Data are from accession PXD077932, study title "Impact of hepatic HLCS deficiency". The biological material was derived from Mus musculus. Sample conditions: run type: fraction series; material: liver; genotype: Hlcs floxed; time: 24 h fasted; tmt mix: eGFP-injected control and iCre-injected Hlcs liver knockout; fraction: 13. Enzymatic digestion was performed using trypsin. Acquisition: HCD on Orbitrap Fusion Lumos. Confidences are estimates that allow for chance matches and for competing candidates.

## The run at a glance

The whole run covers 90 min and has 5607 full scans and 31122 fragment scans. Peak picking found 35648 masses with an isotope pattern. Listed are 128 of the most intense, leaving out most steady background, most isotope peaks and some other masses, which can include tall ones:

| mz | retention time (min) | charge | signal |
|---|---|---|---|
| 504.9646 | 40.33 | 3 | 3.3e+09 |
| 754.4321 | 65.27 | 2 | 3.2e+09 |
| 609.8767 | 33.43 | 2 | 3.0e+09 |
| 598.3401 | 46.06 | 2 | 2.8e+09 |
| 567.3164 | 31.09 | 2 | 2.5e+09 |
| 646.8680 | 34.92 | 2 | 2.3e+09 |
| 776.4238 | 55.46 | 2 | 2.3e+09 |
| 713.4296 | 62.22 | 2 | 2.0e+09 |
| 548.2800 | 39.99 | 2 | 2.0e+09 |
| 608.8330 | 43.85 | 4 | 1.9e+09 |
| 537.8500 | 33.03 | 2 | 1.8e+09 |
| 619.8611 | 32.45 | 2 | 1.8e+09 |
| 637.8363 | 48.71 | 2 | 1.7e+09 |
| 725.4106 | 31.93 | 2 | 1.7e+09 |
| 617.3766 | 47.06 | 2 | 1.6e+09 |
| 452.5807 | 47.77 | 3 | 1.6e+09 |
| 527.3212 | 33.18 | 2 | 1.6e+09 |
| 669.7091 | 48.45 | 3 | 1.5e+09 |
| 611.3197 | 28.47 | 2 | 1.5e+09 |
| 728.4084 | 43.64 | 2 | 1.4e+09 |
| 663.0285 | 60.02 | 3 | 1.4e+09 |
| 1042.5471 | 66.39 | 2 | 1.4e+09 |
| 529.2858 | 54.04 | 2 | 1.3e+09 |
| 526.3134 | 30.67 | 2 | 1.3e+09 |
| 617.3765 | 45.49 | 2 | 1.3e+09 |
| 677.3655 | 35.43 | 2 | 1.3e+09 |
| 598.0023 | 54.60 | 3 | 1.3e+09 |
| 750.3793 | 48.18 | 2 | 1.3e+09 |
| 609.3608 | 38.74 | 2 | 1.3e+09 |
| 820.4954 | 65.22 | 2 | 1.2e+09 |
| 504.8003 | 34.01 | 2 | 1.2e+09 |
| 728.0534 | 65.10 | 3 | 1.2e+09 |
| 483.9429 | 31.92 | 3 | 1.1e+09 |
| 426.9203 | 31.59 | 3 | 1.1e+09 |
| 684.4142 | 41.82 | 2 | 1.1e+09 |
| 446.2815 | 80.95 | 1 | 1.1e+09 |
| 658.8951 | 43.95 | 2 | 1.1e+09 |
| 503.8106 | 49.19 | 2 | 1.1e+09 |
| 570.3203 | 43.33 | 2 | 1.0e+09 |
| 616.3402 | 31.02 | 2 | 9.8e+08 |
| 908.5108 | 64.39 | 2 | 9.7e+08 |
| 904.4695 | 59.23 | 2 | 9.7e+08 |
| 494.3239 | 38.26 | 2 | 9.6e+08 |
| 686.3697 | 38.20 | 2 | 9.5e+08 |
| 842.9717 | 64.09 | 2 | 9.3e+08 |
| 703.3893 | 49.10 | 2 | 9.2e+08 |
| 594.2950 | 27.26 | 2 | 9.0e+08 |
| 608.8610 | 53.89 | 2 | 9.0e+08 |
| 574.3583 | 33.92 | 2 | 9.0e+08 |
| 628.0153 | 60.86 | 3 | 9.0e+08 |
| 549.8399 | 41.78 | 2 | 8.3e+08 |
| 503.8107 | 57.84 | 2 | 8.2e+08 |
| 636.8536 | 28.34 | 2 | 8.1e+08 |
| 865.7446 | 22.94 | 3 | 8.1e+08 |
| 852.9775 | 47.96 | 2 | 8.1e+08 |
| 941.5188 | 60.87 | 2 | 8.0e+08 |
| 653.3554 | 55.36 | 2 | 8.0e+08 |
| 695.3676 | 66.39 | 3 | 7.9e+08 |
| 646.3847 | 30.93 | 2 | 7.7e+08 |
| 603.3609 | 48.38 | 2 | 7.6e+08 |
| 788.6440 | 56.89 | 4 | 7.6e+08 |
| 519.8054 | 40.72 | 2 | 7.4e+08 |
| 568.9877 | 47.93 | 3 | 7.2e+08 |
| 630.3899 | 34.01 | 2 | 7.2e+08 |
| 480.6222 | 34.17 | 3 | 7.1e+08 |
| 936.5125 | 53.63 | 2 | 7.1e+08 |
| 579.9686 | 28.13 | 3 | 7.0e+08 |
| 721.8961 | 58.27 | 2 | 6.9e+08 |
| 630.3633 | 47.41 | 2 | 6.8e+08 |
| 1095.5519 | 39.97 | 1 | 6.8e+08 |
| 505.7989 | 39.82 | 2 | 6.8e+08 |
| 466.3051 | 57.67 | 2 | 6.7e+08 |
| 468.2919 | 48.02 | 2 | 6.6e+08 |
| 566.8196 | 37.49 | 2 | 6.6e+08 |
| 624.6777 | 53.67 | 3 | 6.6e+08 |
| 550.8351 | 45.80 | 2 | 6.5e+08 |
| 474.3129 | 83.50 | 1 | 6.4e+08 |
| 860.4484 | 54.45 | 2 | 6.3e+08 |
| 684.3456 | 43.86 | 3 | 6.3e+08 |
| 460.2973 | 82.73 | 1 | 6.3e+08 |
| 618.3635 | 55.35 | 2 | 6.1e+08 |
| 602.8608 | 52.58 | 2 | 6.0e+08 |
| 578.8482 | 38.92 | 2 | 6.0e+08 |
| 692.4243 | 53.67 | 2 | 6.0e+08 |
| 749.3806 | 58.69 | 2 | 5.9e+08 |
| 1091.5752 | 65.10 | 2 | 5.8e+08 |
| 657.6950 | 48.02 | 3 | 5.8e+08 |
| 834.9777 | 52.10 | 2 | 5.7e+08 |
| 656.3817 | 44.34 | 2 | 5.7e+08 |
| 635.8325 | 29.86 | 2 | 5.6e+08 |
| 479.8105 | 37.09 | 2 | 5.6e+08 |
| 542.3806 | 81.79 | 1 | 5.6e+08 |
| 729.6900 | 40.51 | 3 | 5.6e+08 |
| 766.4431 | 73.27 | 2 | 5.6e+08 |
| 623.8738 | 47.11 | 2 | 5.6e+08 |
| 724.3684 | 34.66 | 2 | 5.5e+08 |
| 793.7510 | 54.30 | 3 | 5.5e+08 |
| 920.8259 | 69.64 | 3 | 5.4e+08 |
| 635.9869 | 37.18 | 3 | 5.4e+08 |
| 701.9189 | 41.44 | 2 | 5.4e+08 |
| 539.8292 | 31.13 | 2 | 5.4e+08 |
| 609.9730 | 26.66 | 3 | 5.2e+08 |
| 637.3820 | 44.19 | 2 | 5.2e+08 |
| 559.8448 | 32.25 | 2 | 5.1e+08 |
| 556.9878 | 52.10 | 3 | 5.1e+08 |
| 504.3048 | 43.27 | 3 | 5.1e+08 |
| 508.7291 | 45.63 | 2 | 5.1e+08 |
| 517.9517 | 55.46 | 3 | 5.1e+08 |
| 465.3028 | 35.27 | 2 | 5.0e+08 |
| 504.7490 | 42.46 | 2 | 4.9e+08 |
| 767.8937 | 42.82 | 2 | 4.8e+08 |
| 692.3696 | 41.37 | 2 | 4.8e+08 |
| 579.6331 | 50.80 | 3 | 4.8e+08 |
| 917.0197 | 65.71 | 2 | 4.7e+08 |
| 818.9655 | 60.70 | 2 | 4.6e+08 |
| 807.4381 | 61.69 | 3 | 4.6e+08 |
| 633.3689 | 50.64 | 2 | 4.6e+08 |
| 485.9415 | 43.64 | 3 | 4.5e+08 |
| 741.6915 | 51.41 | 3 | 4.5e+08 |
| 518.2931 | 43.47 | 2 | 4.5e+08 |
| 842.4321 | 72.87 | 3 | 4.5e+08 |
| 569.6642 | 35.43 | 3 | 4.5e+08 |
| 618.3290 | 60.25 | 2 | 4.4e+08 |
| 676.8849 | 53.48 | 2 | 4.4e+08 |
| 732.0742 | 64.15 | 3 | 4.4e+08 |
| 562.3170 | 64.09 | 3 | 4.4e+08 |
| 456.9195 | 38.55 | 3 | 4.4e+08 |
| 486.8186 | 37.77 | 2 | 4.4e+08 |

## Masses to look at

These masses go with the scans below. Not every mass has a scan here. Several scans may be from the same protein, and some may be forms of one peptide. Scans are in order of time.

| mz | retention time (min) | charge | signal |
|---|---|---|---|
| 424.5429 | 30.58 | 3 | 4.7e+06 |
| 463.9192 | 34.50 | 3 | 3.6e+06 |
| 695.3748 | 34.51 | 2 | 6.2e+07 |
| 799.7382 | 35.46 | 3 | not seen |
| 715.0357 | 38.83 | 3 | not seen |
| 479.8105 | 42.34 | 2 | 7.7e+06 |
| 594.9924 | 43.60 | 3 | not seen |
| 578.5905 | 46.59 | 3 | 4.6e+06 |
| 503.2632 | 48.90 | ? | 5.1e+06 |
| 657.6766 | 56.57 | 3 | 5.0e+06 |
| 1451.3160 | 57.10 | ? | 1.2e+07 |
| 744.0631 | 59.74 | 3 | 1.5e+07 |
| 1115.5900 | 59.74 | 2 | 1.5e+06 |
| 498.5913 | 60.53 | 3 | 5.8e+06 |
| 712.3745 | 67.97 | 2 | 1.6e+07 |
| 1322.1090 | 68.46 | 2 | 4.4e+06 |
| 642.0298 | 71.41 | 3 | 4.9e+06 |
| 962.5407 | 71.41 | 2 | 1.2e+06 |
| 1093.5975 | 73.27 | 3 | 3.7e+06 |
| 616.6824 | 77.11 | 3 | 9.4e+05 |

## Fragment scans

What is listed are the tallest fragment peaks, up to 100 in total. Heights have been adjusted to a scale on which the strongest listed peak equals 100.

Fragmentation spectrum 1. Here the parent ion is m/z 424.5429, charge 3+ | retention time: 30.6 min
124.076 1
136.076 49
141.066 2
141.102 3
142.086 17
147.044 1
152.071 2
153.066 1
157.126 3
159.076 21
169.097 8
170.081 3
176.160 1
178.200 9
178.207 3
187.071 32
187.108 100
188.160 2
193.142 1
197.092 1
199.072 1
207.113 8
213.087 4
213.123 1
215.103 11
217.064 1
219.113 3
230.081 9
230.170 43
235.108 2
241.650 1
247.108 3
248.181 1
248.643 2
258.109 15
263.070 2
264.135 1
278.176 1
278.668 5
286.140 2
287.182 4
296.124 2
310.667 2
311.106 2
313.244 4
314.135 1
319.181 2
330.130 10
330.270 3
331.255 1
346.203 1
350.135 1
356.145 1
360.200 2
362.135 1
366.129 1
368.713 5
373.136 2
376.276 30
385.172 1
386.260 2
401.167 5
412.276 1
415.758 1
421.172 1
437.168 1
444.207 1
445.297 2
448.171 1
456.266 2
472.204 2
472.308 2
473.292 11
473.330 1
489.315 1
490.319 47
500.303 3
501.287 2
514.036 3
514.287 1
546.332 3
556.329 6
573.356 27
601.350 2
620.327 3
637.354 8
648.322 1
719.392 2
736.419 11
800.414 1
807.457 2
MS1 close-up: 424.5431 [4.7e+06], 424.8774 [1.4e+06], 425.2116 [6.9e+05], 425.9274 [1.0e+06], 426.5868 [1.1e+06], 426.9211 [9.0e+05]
Peaks accounted for: 136.076: immonium Y; 159.076: internal DA-CO; 187.071: internal DA; 187.108: a2; 197.092: b2-H2O; 207.113: internal AY-CO; 215.103: b2; 230.170: intact tag; 235.108: internal AY; 258.109: internal DAA; 286.140: internal VDA; 287.182: y3-CH4SO^2+; 310.667: y3-NH3^2+; 311.106: internal YM(+15.99); 319.181: y3^2+; 330.130: b3; 376.276: y1; 401.167: b4; 421.172: internal DAAY; 444.207: a5; 472.204: b5; 472.308: y2-H2O; 473.292: y2-NH3; 490.319: y2; 573.356: y3-CH4SO; 620.327: y3-NH3; 637.354: y3; 736.419: y4-CH4SO; 800.414: y4; 807.457: y5-CH4SO
What it could be:
* DVDAAYM(+15.99)NK(+229.16) (99%)

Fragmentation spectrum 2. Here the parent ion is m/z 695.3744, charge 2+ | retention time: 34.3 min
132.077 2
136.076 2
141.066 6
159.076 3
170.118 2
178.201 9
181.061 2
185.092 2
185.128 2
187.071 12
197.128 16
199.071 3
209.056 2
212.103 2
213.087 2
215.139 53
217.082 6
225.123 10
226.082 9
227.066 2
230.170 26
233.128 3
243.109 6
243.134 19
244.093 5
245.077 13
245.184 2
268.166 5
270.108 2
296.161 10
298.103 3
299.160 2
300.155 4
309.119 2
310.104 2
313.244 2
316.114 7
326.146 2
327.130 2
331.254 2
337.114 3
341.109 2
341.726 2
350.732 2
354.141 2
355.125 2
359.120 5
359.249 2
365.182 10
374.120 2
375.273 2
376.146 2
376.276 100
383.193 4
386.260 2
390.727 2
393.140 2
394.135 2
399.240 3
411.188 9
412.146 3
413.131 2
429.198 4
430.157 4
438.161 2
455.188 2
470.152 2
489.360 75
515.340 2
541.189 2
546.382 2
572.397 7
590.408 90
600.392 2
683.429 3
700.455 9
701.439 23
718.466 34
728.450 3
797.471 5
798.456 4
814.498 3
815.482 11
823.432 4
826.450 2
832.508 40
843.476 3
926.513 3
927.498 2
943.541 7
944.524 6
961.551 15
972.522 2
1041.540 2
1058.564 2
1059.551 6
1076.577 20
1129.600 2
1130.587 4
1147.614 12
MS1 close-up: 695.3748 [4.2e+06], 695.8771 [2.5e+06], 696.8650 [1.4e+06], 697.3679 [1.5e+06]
Peaks accounted for: 159.076: internal AD-CO; 185.128: internal LA; 187.071: internal AD; 215.139: a2; 217.082: internal DE-CO; 225.123: b2-H2O; 226.082: internal EN-H2O; 227.066: internal DE-H2O; 230.170: intact tag; 243.109: internal NQ; 243.134: b2; 244.093: internal EN; 245.077: internal DE; 296.161: b3-H2O; 298.103: internal ADE-H2O; 300.155: internal LAD; 316.114: internal ADE; 341.109: internal DEN-H2O; 359.120: internal DEN; 359.249: y1-NH3; 376.276: y1; 411.188: b4-H2O; 429.198: b4; 430.157: internal ADEN; 489.360: y2; 572.397: y3-H2O; 590.408: y3; 700.455: y4-H2O; 701.439: y4-NH3; 718.466: y4; 814.498: y5-H2O; 815.482: y5-NH3; 832.508: y5; 943.541: y6-H2O; 944.524: y6-NH3; 961.551: y6; 1058.564: y7-H2O; 1059.551: y7-NH3; 1076.577: y7; 1129.600: y8-H2O; 1130.587: y8-NH3; 1147.614: y8
What it could be:
* ELADENQTLK(+229.16) (99%)

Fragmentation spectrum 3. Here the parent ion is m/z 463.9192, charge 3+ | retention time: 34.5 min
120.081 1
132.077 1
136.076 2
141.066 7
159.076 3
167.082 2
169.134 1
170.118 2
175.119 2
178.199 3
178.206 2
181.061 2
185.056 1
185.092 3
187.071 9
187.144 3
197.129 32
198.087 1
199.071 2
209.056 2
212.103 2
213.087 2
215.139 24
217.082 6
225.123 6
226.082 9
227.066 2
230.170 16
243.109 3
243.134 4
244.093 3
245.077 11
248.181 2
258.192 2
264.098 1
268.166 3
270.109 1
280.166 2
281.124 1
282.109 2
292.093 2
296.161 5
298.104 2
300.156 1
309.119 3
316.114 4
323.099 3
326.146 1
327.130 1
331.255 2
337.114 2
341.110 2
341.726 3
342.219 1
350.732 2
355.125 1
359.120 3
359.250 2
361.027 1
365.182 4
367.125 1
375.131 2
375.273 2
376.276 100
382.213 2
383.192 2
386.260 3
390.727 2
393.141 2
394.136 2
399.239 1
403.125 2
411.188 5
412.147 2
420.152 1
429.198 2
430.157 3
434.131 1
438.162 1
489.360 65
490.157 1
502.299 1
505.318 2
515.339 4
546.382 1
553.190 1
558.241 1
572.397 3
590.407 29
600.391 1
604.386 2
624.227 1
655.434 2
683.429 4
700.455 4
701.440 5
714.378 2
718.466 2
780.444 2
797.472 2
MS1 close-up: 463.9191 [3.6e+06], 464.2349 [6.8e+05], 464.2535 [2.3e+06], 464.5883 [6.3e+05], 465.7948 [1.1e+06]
The same neutral mass as scan 2, at another charge and at about the same time. Shared peaks include scan 2's b2, b4, y1, y2, y3 and y4.
Peaks accounted for: 159.076: internal AD-CO; 187.071: internal AD; 215.139: a2; 217.082: internal DE-CO; 225.123: b2-H2O; 226.082: internal EN-H2O; 227.066: internal DE-H2O; 230.170: intact tag; 243.109: internal NQ; 243.134: b2; 244.093: internal EN; 245.077: internal DE; 296.161: b3-H2O; 298.104: internal ADE-H2O; 300.156: internal LAD; 316.114: internal ADE; 341.110: internal DEN-H2O; 350.732: y4-H2O^2+; 359.120: internal DEN; 359.250: y1-NH3; 376.276: y1; 411.188: b4-H2O; 429.198: b4; 430.157: internal ADEN; 489.360: y2; 558.241: b5; 572.397: y3-H2O; 590.407: y3; 700.455: y4-H2O; 701.440: y4-NH3; 718.466: y4
What it could be:
* ELADENQTLK(+229.16) (99%)

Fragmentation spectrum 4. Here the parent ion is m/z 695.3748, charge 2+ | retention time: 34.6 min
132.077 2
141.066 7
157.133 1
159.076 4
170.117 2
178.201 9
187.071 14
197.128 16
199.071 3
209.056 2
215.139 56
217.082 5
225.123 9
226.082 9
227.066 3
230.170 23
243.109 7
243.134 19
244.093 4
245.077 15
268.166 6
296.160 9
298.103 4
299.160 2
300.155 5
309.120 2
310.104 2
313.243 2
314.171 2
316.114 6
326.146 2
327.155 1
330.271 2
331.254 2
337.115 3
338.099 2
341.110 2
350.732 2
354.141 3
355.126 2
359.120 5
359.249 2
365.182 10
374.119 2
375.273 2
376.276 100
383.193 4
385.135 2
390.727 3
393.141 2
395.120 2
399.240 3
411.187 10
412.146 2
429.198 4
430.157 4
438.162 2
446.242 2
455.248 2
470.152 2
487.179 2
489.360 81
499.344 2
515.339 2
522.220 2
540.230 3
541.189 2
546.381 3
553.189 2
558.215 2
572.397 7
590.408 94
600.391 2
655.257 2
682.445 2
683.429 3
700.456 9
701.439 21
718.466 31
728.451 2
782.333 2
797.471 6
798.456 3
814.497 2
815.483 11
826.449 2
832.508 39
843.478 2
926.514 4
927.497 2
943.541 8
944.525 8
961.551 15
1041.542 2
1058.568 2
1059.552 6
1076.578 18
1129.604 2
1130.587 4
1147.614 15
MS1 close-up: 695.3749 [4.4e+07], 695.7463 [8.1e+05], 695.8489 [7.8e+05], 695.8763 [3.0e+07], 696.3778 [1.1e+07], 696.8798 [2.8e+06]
The same neutral mass as scan 3, at another charge and at about the same time. The peaks in common include that scan's b2, b4, y1, y2, y3 and y4.
Peaks accounted for: 159.076: internal AD-CO; 187.071: internal AD; 215.139: a2; 217.082: internal DE-CO; 225.123: b2-H2O; 226.082: internal EN-H2O; 227.066: internal DE-H2O; 230.170: intact tag; 243.109: internal NQ; 243.134: b2; 244.093: internal EN; 245.077: internal DE; 296.160: b3-H2O; 298.103: internal ADE-H2O; 300.155: internal LAD; 314.171: b3; 316.114: internal ADE; 341.110: internal DEN-H2O; 359.120: internal DEN; 359.249: y1-NH3; 376.276: y1; 411.187: b4-H2O; 429.198: b4; 430.157: internal ADEN; 487.179: internal DENQ; 489.360: y2; 540.230: b5-H2O; 572.397: y3-H2O; 590.408: y3; 655.257: b6-NH3; 700.456: y4-H2O; 701.439: y4-NH3; 718.466: y4; 782.333: b7-H2O; 814.497: y5-H2O; 815.483: y5-NH3; 832.508: y5; 943.541: y6-H2O; 944.525: y6-NH3; 961.551: y6; 1058.568: y7-H2O; 1059.552: y7-NH3; 1076.578: y7; 1129.604: y8-H2O; 1130.587: y8-NH3; 1147.614: y8
What it could be:
* ELADENQTLK(+229.16) (99%)

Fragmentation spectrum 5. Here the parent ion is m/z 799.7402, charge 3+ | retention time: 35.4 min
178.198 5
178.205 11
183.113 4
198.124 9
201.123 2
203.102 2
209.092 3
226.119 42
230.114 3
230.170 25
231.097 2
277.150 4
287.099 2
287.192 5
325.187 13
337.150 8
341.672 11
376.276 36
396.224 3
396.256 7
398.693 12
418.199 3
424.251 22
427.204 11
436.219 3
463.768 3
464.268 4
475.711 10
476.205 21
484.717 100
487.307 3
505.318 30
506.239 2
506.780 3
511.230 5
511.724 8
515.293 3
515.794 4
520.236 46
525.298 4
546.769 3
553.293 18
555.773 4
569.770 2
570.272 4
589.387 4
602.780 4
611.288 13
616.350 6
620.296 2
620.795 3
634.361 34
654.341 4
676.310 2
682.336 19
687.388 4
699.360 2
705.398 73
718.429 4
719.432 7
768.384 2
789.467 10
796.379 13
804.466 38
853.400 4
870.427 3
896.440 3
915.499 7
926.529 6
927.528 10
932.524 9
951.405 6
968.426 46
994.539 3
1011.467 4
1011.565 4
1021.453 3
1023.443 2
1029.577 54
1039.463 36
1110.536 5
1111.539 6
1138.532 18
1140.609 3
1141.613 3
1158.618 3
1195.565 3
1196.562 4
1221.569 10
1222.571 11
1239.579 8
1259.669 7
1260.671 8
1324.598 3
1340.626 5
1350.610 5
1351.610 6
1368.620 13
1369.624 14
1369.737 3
Peaks accounted for: 183.113: internal VT-H2O; 198.124: internal PQ-CO; 201.123: internal VT; 203.102: internal TE-CO; 226.119: internal PQ; 230.170: intact tag; 231.097: internal TE; 277.150: b3^2+; 287.099: internal NGD; 287.192: b1; 325.187: internal PQV; 341.672: b4^2+; 376.276: y1; 396.224: internal PQVA; 396.256: a2; 398.693: b5^2+; 418.199: b6-H2O^2+; 424.251: b2; 427.204: b6^2+; 475.711: b7-H2O^2+; 476.205: b7-NH3^2+; 484.717: b7^2+; 487.307: y2-H2O; 505.318: y2; 506.780: y7-NH3^2+; 511.230: b8-H2O^2+; 511.724: b8-NH3^2+; 515.293: y7^2+; 515.794: y7^2+ 13C; 520.236: b8^2+; 525.298: a3; 553.293: b3; 569.770: b9^2+; 611.288: b10-H2O^2+; 616.350: y3-H2O; 620.296: b10^2+; 620.795: b10^2+ 13C; 634.361: y3; 654.341: a4; 682.336: b4; 687.388: y4-H2O; 705.398: y4; 768.384: a5; 796.379: b5; 804.466: y5; 853.400: b6; 915.499: y6-NH3; 932.524: y6; 951.405: b7-NH3; 968.426: b7; 1011.467: b17^2+; 1011.565: y7-H2O; 1021.453: b8-H2O; 1029.577: y7; 1039.463: b8; 1110.536: a9; 1138.532: b9; 1140.609: y8-H2O; 1141.613: y8-H2O 13C; 1158.618: y8; 1221.569: b10-H2O; 1222.571: b10-H2O 13C; 1239.579: b10; 1259.669: y9; 1260.671: y9 13C; 1340.626: a11; 1350.610: b11-H2O; 1351.610: b11-H2O 13C; 1368.620: b11; 1369.624: b11 13C
What it could be:
* (+229.16)-GHEENGDAVTEPQVAEEK(+229.16) (90%)

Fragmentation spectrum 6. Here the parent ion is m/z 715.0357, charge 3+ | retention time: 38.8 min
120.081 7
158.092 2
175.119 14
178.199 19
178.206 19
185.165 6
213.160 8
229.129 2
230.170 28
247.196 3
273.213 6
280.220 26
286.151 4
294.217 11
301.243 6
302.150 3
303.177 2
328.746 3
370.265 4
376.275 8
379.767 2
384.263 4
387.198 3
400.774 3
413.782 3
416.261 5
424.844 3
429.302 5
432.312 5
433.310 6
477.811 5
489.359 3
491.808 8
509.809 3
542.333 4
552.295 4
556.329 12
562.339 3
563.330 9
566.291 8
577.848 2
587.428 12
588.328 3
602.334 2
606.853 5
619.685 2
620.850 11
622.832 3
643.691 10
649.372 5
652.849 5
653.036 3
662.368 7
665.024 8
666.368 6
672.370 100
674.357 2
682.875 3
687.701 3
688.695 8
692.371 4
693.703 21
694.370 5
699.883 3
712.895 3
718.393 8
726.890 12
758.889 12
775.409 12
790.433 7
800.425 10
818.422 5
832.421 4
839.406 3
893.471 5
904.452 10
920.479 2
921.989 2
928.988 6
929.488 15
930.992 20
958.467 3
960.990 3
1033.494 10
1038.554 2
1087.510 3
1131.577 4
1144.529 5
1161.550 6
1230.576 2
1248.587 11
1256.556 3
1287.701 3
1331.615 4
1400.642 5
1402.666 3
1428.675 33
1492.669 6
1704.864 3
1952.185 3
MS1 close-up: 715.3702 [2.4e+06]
Peaks accounted for: 120.081: immonium F; 158.092: y1-NH3; 175.119: y1; 230.170: intact tag; 286.151: y2-NH3; 294.217: b1^2+; 303.177: y2; 416.261: y3; 563.330: y4; 587.428: b1; 588.328: b6^2+; 652.849: b7^2+; 674.357: y5-H2O; 692.371: y5; 693.703: prec-CH4SO^3+; 775.409: y6-CH4SO; 839.406: y6; 904.452: y7-CH4SO; 1033.494: y8-CH4SO; 1161.550: y9-CH4SO; 1248.587: y10-CH4SO; 1492.669: y12-CH4SO
What it could be:
* (+229.16)-K(+229.16)PM(+15.99)SQEEM(+15.99)EFIQR (90%)

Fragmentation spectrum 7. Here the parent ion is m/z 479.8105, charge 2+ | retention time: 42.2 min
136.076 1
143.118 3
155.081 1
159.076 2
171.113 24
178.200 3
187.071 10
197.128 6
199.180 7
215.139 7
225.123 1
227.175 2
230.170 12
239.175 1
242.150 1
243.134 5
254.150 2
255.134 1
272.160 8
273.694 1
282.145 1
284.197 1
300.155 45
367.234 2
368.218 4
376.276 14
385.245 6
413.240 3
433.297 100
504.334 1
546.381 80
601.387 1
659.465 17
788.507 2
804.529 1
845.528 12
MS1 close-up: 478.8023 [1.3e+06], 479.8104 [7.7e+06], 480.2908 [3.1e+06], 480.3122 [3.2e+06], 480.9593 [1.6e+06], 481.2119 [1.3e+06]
Peaks accounted for: 143.118: internal LG-CO; 171.113: internal LG; 230.170: intact tag; 272.160: a3; 282.145: b3-H2O; 284.197: internal LGI; 300.155: b3; 376.276: y1; 385.245: a4; 413.240: b4; 546.381: y3; 659.465: y4
What it could be:
* (+42.01)-ASVLGIK(+229.16) (60%)
* (+42.01)-ASVLIGK(+229.16) (25%)
Two adjacent residues could be the other way round.

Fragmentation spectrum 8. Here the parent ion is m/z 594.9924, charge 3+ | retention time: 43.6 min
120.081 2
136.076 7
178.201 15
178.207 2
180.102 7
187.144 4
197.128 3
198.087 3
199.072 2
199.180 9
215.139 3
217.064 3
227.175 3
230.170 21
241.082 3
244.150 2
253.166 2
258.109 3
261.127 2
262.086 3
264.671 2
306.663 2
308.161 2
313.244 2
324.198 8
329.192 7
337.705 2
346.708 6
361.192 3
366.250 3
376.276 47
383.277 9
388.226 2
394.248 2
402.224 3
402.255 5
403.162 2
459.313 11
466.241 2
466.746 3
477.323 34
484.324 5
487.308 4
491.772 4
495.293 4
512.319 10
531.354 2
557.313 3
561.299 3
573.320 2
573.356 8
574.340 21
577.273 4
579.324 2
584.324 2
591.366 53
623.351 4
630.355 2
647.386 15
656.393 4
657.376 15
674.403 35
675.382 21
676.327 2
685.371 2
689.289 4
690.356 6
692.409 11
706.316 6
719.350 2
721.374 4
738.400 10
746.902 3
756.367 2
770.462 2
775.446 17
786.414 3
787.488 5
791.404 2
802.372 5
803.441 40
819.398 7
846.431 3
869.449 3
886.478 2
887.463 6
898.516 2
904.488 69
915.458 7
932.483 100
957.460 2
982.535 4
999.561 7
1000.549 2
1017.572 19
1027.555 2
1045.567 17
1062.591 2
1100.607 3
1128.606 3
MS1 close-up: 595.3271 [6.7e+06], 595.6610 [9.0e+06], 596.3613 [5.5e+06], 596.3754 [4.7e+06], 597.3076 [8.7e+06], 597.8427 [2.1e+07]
Peaks accounted for: 136.076: immonium Y; 199.180: a2; 227.175: b2; 230.170: intact tag; 258.109: internal QE; 261.127: internal LM(+15.99); 262.086: internal M(+15.99)N; 329.192: b5-H2O^2+; 361.192: y4-NH3^2+; 366.250: b3-NH3; 376.276: y1; 383.277: b3; 402.224: b6^2+; 459.313: y2-H2O; 466.746: b7^2+; 477.323: y2; 484.324: a4; 495.293: b4-NH3; 512.319: b4; 573.356: y3-H2O; 574.340: y3-NH3; 577.273: internal REYQ; 591.366: y3; 647.386: a5; 657.376: b5-H2O; 674.403: y4-CH4SO; 675.382: b5; 721.374: y4-NH3; 738.400: y4; 775.446: a6; 786.414: b6-NH3; 787.488: y5-CH4SO; 803.441: b6; 904.488: a7; 915.458: b7-NH3; 932.483: b7; 1017.572: a8; 1027.555: b8-H2O; 1045.567: b8; 1128.606: b9-CH4SO
What it could be:
* LLREYQELM(+15.99)NTK(+229.16) (99%)

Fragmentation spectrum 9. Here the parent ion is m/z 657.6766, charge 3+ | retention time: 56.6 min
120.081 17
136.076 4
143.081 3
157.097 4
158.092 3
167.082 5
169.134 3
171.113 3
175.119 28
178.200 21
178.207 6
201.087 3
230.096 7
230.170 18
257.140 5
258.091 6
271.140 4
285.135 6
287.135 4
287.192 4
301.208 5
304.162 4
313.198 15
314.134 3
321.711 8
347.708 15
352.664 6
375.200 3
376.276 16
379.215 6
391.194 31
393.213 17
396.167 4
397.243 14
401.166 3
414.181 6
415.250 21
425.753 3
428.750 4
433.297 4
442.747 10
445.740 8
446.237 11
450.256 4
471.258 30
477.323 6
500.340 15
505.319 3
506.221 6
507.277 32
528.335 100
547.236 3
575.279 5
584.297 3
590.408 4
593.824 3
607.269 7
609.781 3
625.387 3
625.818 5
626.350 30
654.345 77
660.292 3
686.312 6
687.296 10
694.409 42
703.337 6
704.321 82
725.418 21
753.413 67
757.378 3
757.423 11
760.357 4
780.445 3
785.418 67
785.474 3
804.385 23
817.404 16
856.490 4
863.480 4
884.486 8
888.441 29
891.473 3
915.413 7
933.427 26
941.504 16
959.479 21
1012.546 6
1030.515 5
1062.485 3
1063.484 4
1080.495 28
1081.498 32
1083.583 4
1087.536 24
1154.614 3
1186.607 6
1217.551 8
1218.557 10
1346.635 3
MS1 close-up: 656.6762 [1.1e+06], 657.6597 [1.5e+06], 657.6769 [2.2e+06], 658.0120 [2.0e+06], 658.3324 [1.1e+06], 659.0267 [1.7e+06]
Peaks accounted for: 143.081: internal AA; 157.097: internal VG; 158.092: y1-NH3; 175.119: y1; 230.096: internal PC(+57.02)-CO; 230.170: intact tag; 258.091: internal PC(+57.02); 271.140: internal GAAA; 287.135: y2-NH3; 301.208: b1; 304.162: y2; 314.134: internal PTD; 352.664: y6^2+; 391.194: y3; 397.243: b2-H2O; 401.166: internal PTDS; 414.181: internal PC(+57.02)VG; 415.250: b2; 500.340: a3; 506.221: y4; 528.335: b3; 607.269: y5; 625.387: b4; 686.312: y6-H2O; 687.296: y6-NH3; 704.321: y6; 757.423: a5; 785.418: b5; 817.404: y7; 856.490: a6; 884.486: b6; 888.441: y8; 941.504: b7; 959.479: y9; 1012.546: b8; 1030.515: y10; 1083.583: b9; 1087.536: y11; 1154.614: b10; 1186.607: y12; 1346.635: y13
What it could be:
* (+229.16)-ANLPC(+57.02)VGAAALPTDSER (99%)
Likely co-fragmented peptide: (+229.16)-GYGFVHFETQEAAER/3 at m/z 657.32, with 375.200: y3; 446.237: y4; 450.256: b2; 507.277: b3; 575.279: y5; 654.345: b4; 703.337: y6; 753.413: b5; 804.385: y7; 933.427: y8; 1080.495: y9; 1217.551: y10

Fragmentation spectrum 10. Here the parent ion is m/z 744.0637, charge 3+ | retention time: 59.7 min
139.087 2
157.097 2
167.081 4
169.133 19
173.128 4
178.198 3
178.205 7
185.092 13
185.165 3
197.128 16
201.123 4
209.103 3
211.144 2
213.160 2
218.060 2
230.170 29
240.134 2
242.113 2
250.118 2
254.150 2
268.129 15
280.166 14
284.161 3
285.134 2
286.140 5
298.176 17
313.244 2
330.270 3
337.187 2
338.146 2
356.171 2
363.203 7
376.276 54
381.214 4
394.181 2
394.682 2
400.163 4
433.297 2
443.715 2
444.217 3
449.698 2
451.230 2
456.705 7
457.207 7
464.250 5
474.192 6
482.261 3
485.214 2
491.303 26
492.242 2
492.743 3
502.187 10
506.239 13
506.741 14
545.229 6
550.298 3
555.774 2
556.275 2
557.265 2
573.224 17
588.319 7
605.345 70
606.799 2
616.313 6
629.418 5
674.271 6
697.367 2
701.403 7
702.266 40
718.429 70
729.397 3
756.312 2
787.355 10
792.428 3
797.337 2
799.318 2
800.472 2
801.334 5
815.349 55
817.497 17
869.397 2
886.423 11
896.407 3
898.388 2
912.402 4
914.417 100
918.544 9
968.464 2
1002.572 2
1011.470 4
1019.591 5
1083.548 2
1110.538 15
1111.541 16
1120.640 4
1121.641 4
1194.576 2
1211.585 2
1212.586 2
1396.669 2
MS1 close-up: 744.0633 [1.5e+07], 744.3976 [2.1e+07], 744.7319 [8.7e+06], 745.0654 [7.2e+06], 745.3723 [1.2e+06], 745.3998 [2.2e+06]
Peaks accounted for: 169.133: internal VP-CO; 173.128: internal VT-CO; 185.165: internal IV-CO; 197.128: internal VP; 201.123: internal VT; 209.103: internal HA; 213.160: internal IV; 218.060: b2; 230.170: intact tag; 280.166: internal PVT-H2O; 285.134: internal FH; 298.176: internal PVT; 338.146: internal HAE; 356.171: internal FHA; 376.276: y1; 451.230: internal HAEI; 474.192: a4; 485.214: internal FHAE; 491.303: y2; 502.187: b4; 506.239: b9^2+; 506.741: b9^2+ 13C; 545.229: a5; 555.774: b10^2+; 556.275: b10^2+ 13C; 573.224: b5; 588.319: y3-NH3; 605.345: y3; 674.271: a6; 701.403: y4-NH3; 702.266: b6; 718.429: y4; 787.355: a7; 797.337: b7-H2O; 800.472: y5-NH3; 815.349: b7; 817.497: y5; 886.423: a8; 896.407: b8-H2O; 914.417: b8; 918.544: y6; 1002.572: y7-NH3; 1011.470: b9; 1019.591: y7; 1110.538: b10; 1111.541: b10 13C; 1120.640: y8; 1121.641: y8 13C; 1211.585: b11; 1212.586: b11 13C
What it could be:
* GC(+57.02)FHAEIVPVTTTVLNDK(+229.16) (99%)

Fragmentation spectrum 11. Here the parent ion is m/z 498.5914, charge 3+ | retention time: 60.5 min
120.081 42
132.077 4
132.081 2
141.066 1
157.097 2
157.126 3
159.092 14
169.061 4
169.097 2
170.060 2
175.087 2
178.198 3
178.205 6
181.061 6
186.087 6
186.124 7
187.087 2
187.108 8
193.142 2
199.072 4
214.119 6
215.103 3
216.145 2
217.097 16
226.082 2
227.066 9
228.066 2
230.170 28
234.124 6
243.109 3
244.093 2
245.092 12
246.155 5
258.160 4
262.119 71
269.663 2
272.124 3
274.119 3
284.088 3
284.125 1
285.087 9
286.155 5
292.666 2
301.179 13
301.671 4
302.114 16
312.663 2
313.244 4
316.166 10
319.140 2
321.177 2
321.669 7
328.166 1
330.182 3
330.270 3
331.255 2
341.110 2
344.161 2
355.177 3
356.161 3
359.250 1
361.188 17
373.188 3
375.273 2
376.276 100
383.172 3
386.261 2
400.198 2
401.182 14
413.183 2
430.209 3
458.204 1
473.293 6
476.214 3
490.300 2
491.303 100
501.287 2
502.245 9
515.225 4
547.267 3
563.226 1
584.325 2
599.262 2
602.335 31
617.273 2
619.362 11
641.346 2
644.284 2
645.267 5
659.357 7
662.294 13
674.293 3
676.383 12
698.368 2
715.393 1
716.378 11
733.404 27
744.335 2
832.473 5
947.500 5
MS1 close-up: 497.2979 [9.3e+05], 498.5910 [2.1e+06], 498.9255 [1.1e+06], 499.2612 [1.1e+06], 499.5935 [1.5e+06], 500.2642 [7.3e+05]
Peaks accounted for: 120.081: immonium F; 157.097: internal VG; 159.092: immonium W; 186.087: internal GQ; 186.124: internal NV-CO; 187.108: internal DV-CO; 214.119: internal NV; 215.103: internal DV; 230.170: intact tag; 234.124: a2; 243.109: internal GGQ; 244.093: internal QD; 245.092: b2-NH3; 246.155: y2^2+; 258.160: internal VW-CO; 262.119: b2; 272.124: internal DVG; 274.119: internal WD-CO; 286.155: internal VW; 301.179: y3-H2O^2+; 301.671: y3-NH3^2+; 302.114: internal WD; 330.182: y4-NH3^2+; 344.161: b3-NH3; 359.250: y1-NH3; 361.188: b3; 376.276: y1; 400.198: internal NVW; 401.182: internal VWD; 458.204: internal WDVG; 473.293: y2-H2O; 491.303: y2; 515.225: internal NVWD; 547.267: b4; 602.335: y3-NH3; 619.362: y3; 644.284: b5-H2O; 645.267: b5-NH3; 659.357: y4-NH3; 662.294: b5; 676.383: y4; 715.393: y5-H2O; 716.378: y5-NH3; 733.404: y5; 744.335: b6-NH3; 832.473: y6; 947.500: y7
What it could be:
* FNVWDVGGQDK(+229.16) (99%)

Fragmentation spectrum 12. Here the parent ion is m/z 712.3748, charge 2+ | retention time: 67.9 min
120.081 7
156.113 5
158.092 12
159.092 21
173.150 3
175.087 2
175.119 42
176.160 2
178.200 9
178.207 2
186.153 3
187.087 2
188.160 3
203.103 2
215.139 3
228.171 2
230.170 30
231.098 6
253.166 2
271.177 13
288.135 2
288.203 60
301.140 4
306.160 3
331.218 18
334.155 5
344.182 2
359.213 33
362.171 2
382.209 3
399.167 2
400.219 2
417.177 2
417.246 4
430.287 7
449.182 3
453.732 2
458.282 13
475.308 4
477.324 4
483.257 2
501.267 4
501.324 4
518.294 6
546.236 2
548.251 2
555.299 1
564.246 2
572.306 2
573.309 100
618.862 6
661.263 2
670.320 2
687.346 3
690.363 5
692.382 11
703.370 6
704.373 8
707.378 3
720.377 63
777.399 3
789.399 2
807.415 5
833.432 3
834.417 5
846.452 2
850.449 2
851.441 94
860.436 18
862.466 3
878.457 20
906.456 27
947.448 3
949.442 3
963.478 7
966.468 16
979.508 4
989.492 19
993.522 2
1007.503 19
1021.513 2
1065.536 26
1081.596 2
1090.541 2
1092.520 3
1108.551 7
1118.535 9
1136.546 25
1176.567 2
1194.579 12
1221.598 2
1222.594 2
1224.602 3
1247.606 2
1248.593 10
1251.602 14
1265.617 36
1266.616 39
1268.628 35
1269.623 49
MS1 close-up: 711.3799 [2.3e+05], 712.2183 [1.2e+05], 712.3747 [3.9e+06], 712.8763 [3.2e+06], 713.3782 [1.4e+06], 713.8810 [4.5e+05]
Peaks accounted for: 120.081: immonium F; 158.092: y1-NH3; 159.092: immonium W; 175.119: y1; 203.103: internal TE-CO; 230.170: intact tag; 231.098: internal TE; 271.177: y2-NH3; 288.135: internal WT; 288.203: y2; 306.160: internal FW-CO; 331.218: a1; 334.155: internal FW; 344.182: internal TEL; 359.213: b1; 362.171: internal VDF; 399.167: internal WTE-H2O; 400.219: y3-NH3; 417.177: internal WTE; 417.246: y3; 430.287: a2; 449.182: internal DFW; 458.282: b2; 501.267: y4-NH3; 518.294: y4; 548.251: internal VDFW; 555.299: b3-H2O; 564.246: internal FWTE; 573.309: b3; 687.346: y5-NH3; 692.382: a4; 703.370: prec-H2O^2+; 704.373: y5; 720.377: b4; 833.432: y6-H2O; 834.417: y6-NH3; 851.441: y6; 878.457: a5; 906.456: b5; 949.442: y7-NH3; 966.468: y7; 979.508: a6; 989.492: b6-H2O; 1007.503: b6; 1065.536: y8; 1108.551: a7; 1118.535: b7-H2O; 1136.546: b7
What it could be:
* (+229.16)-EVDFWTELR (99%)

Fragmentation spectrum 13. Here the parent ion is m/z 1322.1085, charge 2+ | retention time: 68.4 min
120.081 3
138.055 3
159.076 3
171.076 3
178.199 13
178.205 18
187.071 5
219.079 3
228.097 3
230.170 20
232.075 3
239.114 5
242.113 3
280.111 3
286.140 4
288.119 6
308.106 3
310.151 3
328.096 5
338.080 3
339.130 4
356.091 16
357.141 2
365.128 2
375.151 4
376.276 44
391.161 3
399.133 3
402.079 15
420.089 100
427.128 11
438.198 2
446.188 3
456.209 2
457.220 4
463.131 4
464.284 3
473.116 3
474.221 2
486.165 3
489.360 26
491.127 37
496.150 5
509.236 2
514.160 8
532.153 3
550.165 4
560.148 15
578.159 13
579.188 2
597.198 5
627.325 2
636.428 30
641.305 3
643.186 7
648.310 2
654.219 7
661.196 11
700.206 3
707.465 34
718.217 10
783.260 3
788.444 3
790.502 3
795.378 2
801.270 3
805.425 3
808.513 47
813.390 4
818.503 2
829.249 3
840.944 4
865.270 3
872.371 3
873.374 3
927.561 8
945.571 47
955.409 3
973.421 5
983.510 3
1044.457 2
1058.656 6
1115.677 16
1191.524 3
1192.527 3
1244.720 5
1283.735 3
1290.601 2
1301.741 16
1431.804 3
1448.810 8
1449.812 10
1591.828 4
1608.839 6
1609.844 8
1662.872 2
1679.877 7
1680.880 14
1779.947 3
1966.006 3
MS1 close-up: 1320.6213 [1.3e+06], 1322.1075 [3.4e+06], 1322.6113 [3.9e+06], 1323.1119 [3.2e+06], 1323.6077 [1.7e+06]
Peaks accounted for: -
What it could be: no confident match

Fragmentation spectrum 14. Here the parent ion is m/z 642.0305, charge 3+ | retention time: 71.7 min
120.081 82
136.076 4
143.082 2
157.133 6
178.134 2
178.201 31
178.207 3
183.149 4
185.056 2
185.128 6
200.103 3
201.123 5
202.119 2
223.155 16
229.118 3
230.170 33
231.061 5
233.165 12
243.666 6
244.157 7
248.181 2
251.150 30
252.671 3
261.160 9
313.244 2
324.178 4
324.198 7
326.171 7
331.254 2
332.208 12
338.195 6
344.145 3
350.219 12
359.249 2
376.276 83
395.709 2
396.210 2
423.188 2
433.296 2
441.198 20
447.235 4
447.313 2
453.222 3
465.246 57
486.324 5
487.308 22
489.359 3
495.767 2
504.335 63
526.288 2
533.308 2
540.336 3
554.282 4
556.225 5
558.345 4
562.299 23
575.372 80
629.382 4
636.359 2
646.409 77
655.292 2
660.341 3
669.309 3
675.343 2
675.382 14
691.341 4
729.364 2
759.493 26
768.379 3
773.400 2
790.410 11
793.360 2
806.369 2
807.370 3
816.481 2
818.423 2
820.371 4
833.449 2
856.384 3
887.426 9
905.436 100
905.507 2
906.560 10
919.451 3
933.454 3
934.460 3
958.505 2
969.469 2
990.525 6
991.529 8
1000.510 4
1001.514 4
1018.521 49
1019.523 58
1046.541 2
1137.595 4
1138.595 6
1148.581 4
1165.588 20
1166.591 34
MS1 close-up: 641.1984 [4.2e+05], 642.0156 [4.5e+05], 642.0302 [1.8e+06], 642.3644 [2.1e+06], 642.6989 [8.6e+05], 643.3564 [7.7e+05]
Peaks accounted for: 120.081: immonium F; 143.082: internal AA; 157.133: internal LA-CO; 185.128: internal LA; 200.103: internal AQ; 201.123: internal ID-CO; 223.155: a2; 229.118: internal ID; 230.170: intact tag; 231.061: internal DD; 233.165: internal IF-CO; 244.157: y2-NH3^2+; 251.150: b2; 252.671: y2^2+; 261.160: internal IF; 326.171: internal DPI; 332.208: b3-H2O; 338.195: b6^2+; 344.145: internal IDD; 350.219: b3; 359.249: y1-NH3; 376.276: y1; 395.709: b7^2+; 441.198: internal DPID; 447.235: b4-H2O; 453.222: b8^2+; 465.246: b4; 486.324: y2-H2O; 487.308: y2-NH3; 504.335: y2; 554.282: internal PIDDI; 558.345: y3-NH3; 562.299: b5; 575.372: y3; 629.382: y4-NH3; 636.359: prec-NH3^3+; 646.409: y4; 675.382: b6; 759.493: y5; 790.410: b7; 887.426: b8-H2O; 905.436: b8; 906.560: y6; 990.525: a9; 1000.510: b9-H2O; 1001.514: b9-H2O 13C; 1018.521: b9; 1019.523: b9 13C; 1137.595: a10; 1165.588: b10
What it could be:
* HLVDPIDDIFLAAQK(+229.16) (99%)

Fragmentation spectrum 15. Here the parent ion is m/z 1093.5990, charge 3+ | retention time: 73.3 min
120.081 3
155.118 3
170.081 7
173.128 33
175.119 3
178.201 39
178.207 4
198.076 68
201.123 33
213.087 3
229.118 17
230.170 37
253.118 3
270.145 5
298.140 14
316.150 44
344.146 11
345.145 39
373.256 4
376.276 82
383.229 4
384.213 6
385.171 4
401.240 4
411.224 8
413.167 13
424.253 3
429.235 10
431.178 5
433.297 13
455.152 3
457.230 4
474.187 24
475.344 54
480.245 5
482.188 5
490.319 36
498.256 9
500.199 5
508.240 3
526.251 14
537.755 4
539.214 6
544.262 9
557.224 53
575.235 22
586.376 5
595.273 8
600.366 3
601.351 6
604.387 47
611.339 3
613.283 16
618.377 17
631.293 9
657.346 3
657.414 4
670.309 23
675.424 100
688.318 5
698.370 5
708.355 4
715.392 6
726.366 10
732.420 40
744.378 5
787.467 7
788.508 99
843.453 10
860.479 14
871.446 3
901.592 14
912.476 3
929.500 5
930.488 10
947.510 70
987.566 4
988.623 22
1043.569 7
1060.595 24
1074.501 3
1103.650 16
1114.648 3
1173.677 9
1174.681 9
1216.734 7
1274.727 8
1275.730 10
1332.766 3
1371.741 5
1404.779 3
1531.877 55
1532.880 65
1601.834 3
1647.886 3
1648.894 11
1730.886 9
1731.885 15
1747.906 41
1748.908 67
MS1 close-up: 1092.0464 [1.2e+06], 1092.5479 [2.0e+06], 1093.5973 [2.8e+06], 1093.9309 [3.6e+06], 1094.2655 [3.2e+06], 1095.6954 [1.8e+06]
Peaks accounted for: 230.170: intact tag; 298.140: internal SLD-H2O; 316.150: internal SLD; 344.146: internal DLD; 376.276: y1; 429.235: internal SLDL; 431.178: internal DLDS; 457.230: internal LDLD; 475.344: y2; 586.376: y3-H2O; 604.387: y3; 657.414: y4-H2O; 675.424: y4; 788.508: y5; 901.592: y6; 988.623: y7; 1103.650: y8; 1216.734: y9; 1531.877: y12; 1532.880: y12 13C
What it could be:
* (+229.16)-VSDTSVVLSMDNNRSLDLDSIIAEVK(+229.16) (90%)

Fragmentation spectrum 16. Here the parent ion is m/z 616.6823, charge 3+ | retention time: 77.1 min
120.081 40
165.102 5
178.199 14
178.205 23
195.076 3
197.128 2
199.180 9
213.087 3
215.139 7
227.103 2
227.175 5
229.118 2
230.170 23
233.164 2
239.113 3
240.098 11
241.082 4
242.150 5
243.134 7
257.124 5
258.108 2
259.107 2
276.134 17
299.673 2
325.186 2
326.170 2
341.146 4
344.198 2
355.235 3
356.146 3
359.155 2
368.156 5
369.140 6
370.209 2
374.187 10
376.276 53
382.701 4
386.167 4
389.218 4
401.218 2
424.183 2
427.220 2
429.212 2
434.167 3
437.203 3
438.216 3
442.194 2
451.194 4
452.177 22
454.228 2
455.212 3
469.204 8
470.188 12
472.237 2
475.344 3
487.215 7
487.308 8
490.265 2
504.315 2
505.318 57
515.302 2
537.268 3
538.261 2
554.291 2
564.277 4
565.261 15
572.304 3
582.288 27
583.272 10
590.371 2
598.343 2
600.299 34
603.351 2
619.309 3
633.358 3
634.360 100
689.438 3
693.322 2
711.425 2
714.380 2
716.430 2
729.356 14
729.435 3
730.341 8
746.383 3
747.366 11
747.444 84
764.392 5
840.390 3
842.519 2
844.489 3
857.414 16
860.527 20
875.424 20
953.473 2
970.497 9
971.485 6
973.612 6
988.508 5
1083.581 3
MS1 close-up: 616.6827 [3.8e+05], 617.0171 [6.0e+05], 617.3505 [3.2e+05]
Peaks accounted for: 120.081: immonium F; 197.128: internal TL-H2O; 199.180: internal LL-CO; 215.139: internal TL; 227.175: internal LL; 230.170: intact tag; 239.113: b2-H2O; 240.098: b2-NH3; 242.150: internal QL; 243.134: internal IE; 257.124: b2; 258.108: internal QE; 276.134: internal FQ; 341.146: internal QET-H2O; 355.235: internal QLL; 359.155: internal QET; 368.156: b3-H2O; 369.140: b3-NH3; 376.276: y1; 386.167: b3; 389.218: internal LFQ; 469.204: b4-H2O; 470.188: b4-NH3; 472.237: internal QETL; 487.215: b4; 487.308: y6^2+; 490.265: internal TLFQ; 505.318: y2; 572.304: a5; 582.288: b5-H2O; 583.272: b5-NH3; 600.299: b5; 634.360: y3; 729.356: b6-H2O; 729.435: y4-H2O; 730.341: b6-NH3; 747.366: b6; 747.444: y4; 842.519: y5-H2O; 857.414: b7-H2O; 860.527: y5; 875.424: b7; 970.497: b8-H2O; 971.485: b8-NH3; 973.612: y6; 988.508: b8; 1083.581: b9-H2O
What it could be:
* QQETLFQLLIEEK(+229.16) (99%)

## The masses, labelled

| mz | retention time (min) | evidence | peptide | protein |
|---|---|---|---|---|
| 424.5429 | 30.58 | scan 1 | DVDAAYM(+15.99)NK(+229.16) | Krt5 (or a close relative), a contaminant |
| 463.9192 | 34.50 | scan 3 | ELADENQTLK(+229.16) | Nsfl1c |
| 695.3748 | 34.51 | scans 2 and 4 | ELADENQTLK(+229.16) | Nsfl1c |
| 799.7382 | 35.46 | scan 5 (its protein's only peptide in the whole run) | (+229.16)-GHEENGDAVTEPQVAEEK(+229.16) | Abcf2 (rests on one peptide) |
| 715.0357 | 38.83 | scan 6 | (+229.16)-K(+229.16)PM(+15.99)SQEEM(+15.99)EFIQR | Kgd4 |
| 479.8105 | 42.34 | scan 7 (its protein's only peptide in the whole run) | (+42.01)-ASVLGIK(+229.16) (uncertain) | Tm9sf4, if the peptide is right (rests on one peptide) |
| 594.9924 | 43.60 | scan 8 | LLREYQELM(+15.99)NTK(+229.16) | Krt5 (or a close relative), a contaminant |
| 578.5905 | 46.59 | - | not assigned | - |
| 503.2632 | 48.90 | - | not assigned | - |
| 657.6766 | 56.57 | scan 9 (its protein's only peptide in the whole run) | (+229.16)-ANLPC(+57.02)VGAAALPTDSER | Atg4b (rests on one peptide) |
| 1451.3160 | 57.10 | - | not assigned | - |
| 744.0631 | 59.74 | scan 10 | GC(+57.02)FHAEIVPVTTTVLNDK(+229.16) | Acaa1b |
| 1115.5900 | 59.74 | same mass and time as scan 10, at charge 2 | GC(+57.02)FHAEIVPVTTTVLNDK(+229.16) | Acaa1b |
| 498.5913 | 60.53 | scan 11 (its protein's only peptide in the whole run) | FNVWDVGGQDK(+229.16) | Arf6 (rests on one peptide) |
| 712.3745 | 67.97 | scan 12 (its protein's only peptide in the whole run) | (+229.16)-EVDFWTELR | Ces1 (rests on one peptide) |
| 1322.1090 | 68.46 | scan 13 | not assigned | - |
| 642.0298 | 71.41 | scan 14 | HLVDPIDDIFLAAQK(+229.16) | Dglucy |
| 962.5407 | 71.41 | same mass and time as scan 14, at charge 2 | HLVDPIDDIFLAAQK(+229.16) | Dglucy |
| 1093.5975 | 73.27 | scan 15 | (+229.16)-VSDTSVVLSMDNNRSLDLDSIIAEVK(+229.16) | Krt5 (or a close relative), a contaminant |
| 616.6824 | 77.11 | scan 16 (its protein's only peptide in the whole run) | QQETLFQLLIEEK(+229.16) | Inpp1 (rests on one peptide) |

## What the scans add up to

- Scans 1, 8 and 15: 3 peptides of Keratin, type II cytoskeletal 5 (Krt5, Q922U2), a common contaminant. These scans cover residues 272-280, 312-337 and 443-454 of its 580 residues. 2 of the peptides could also come from a close relative.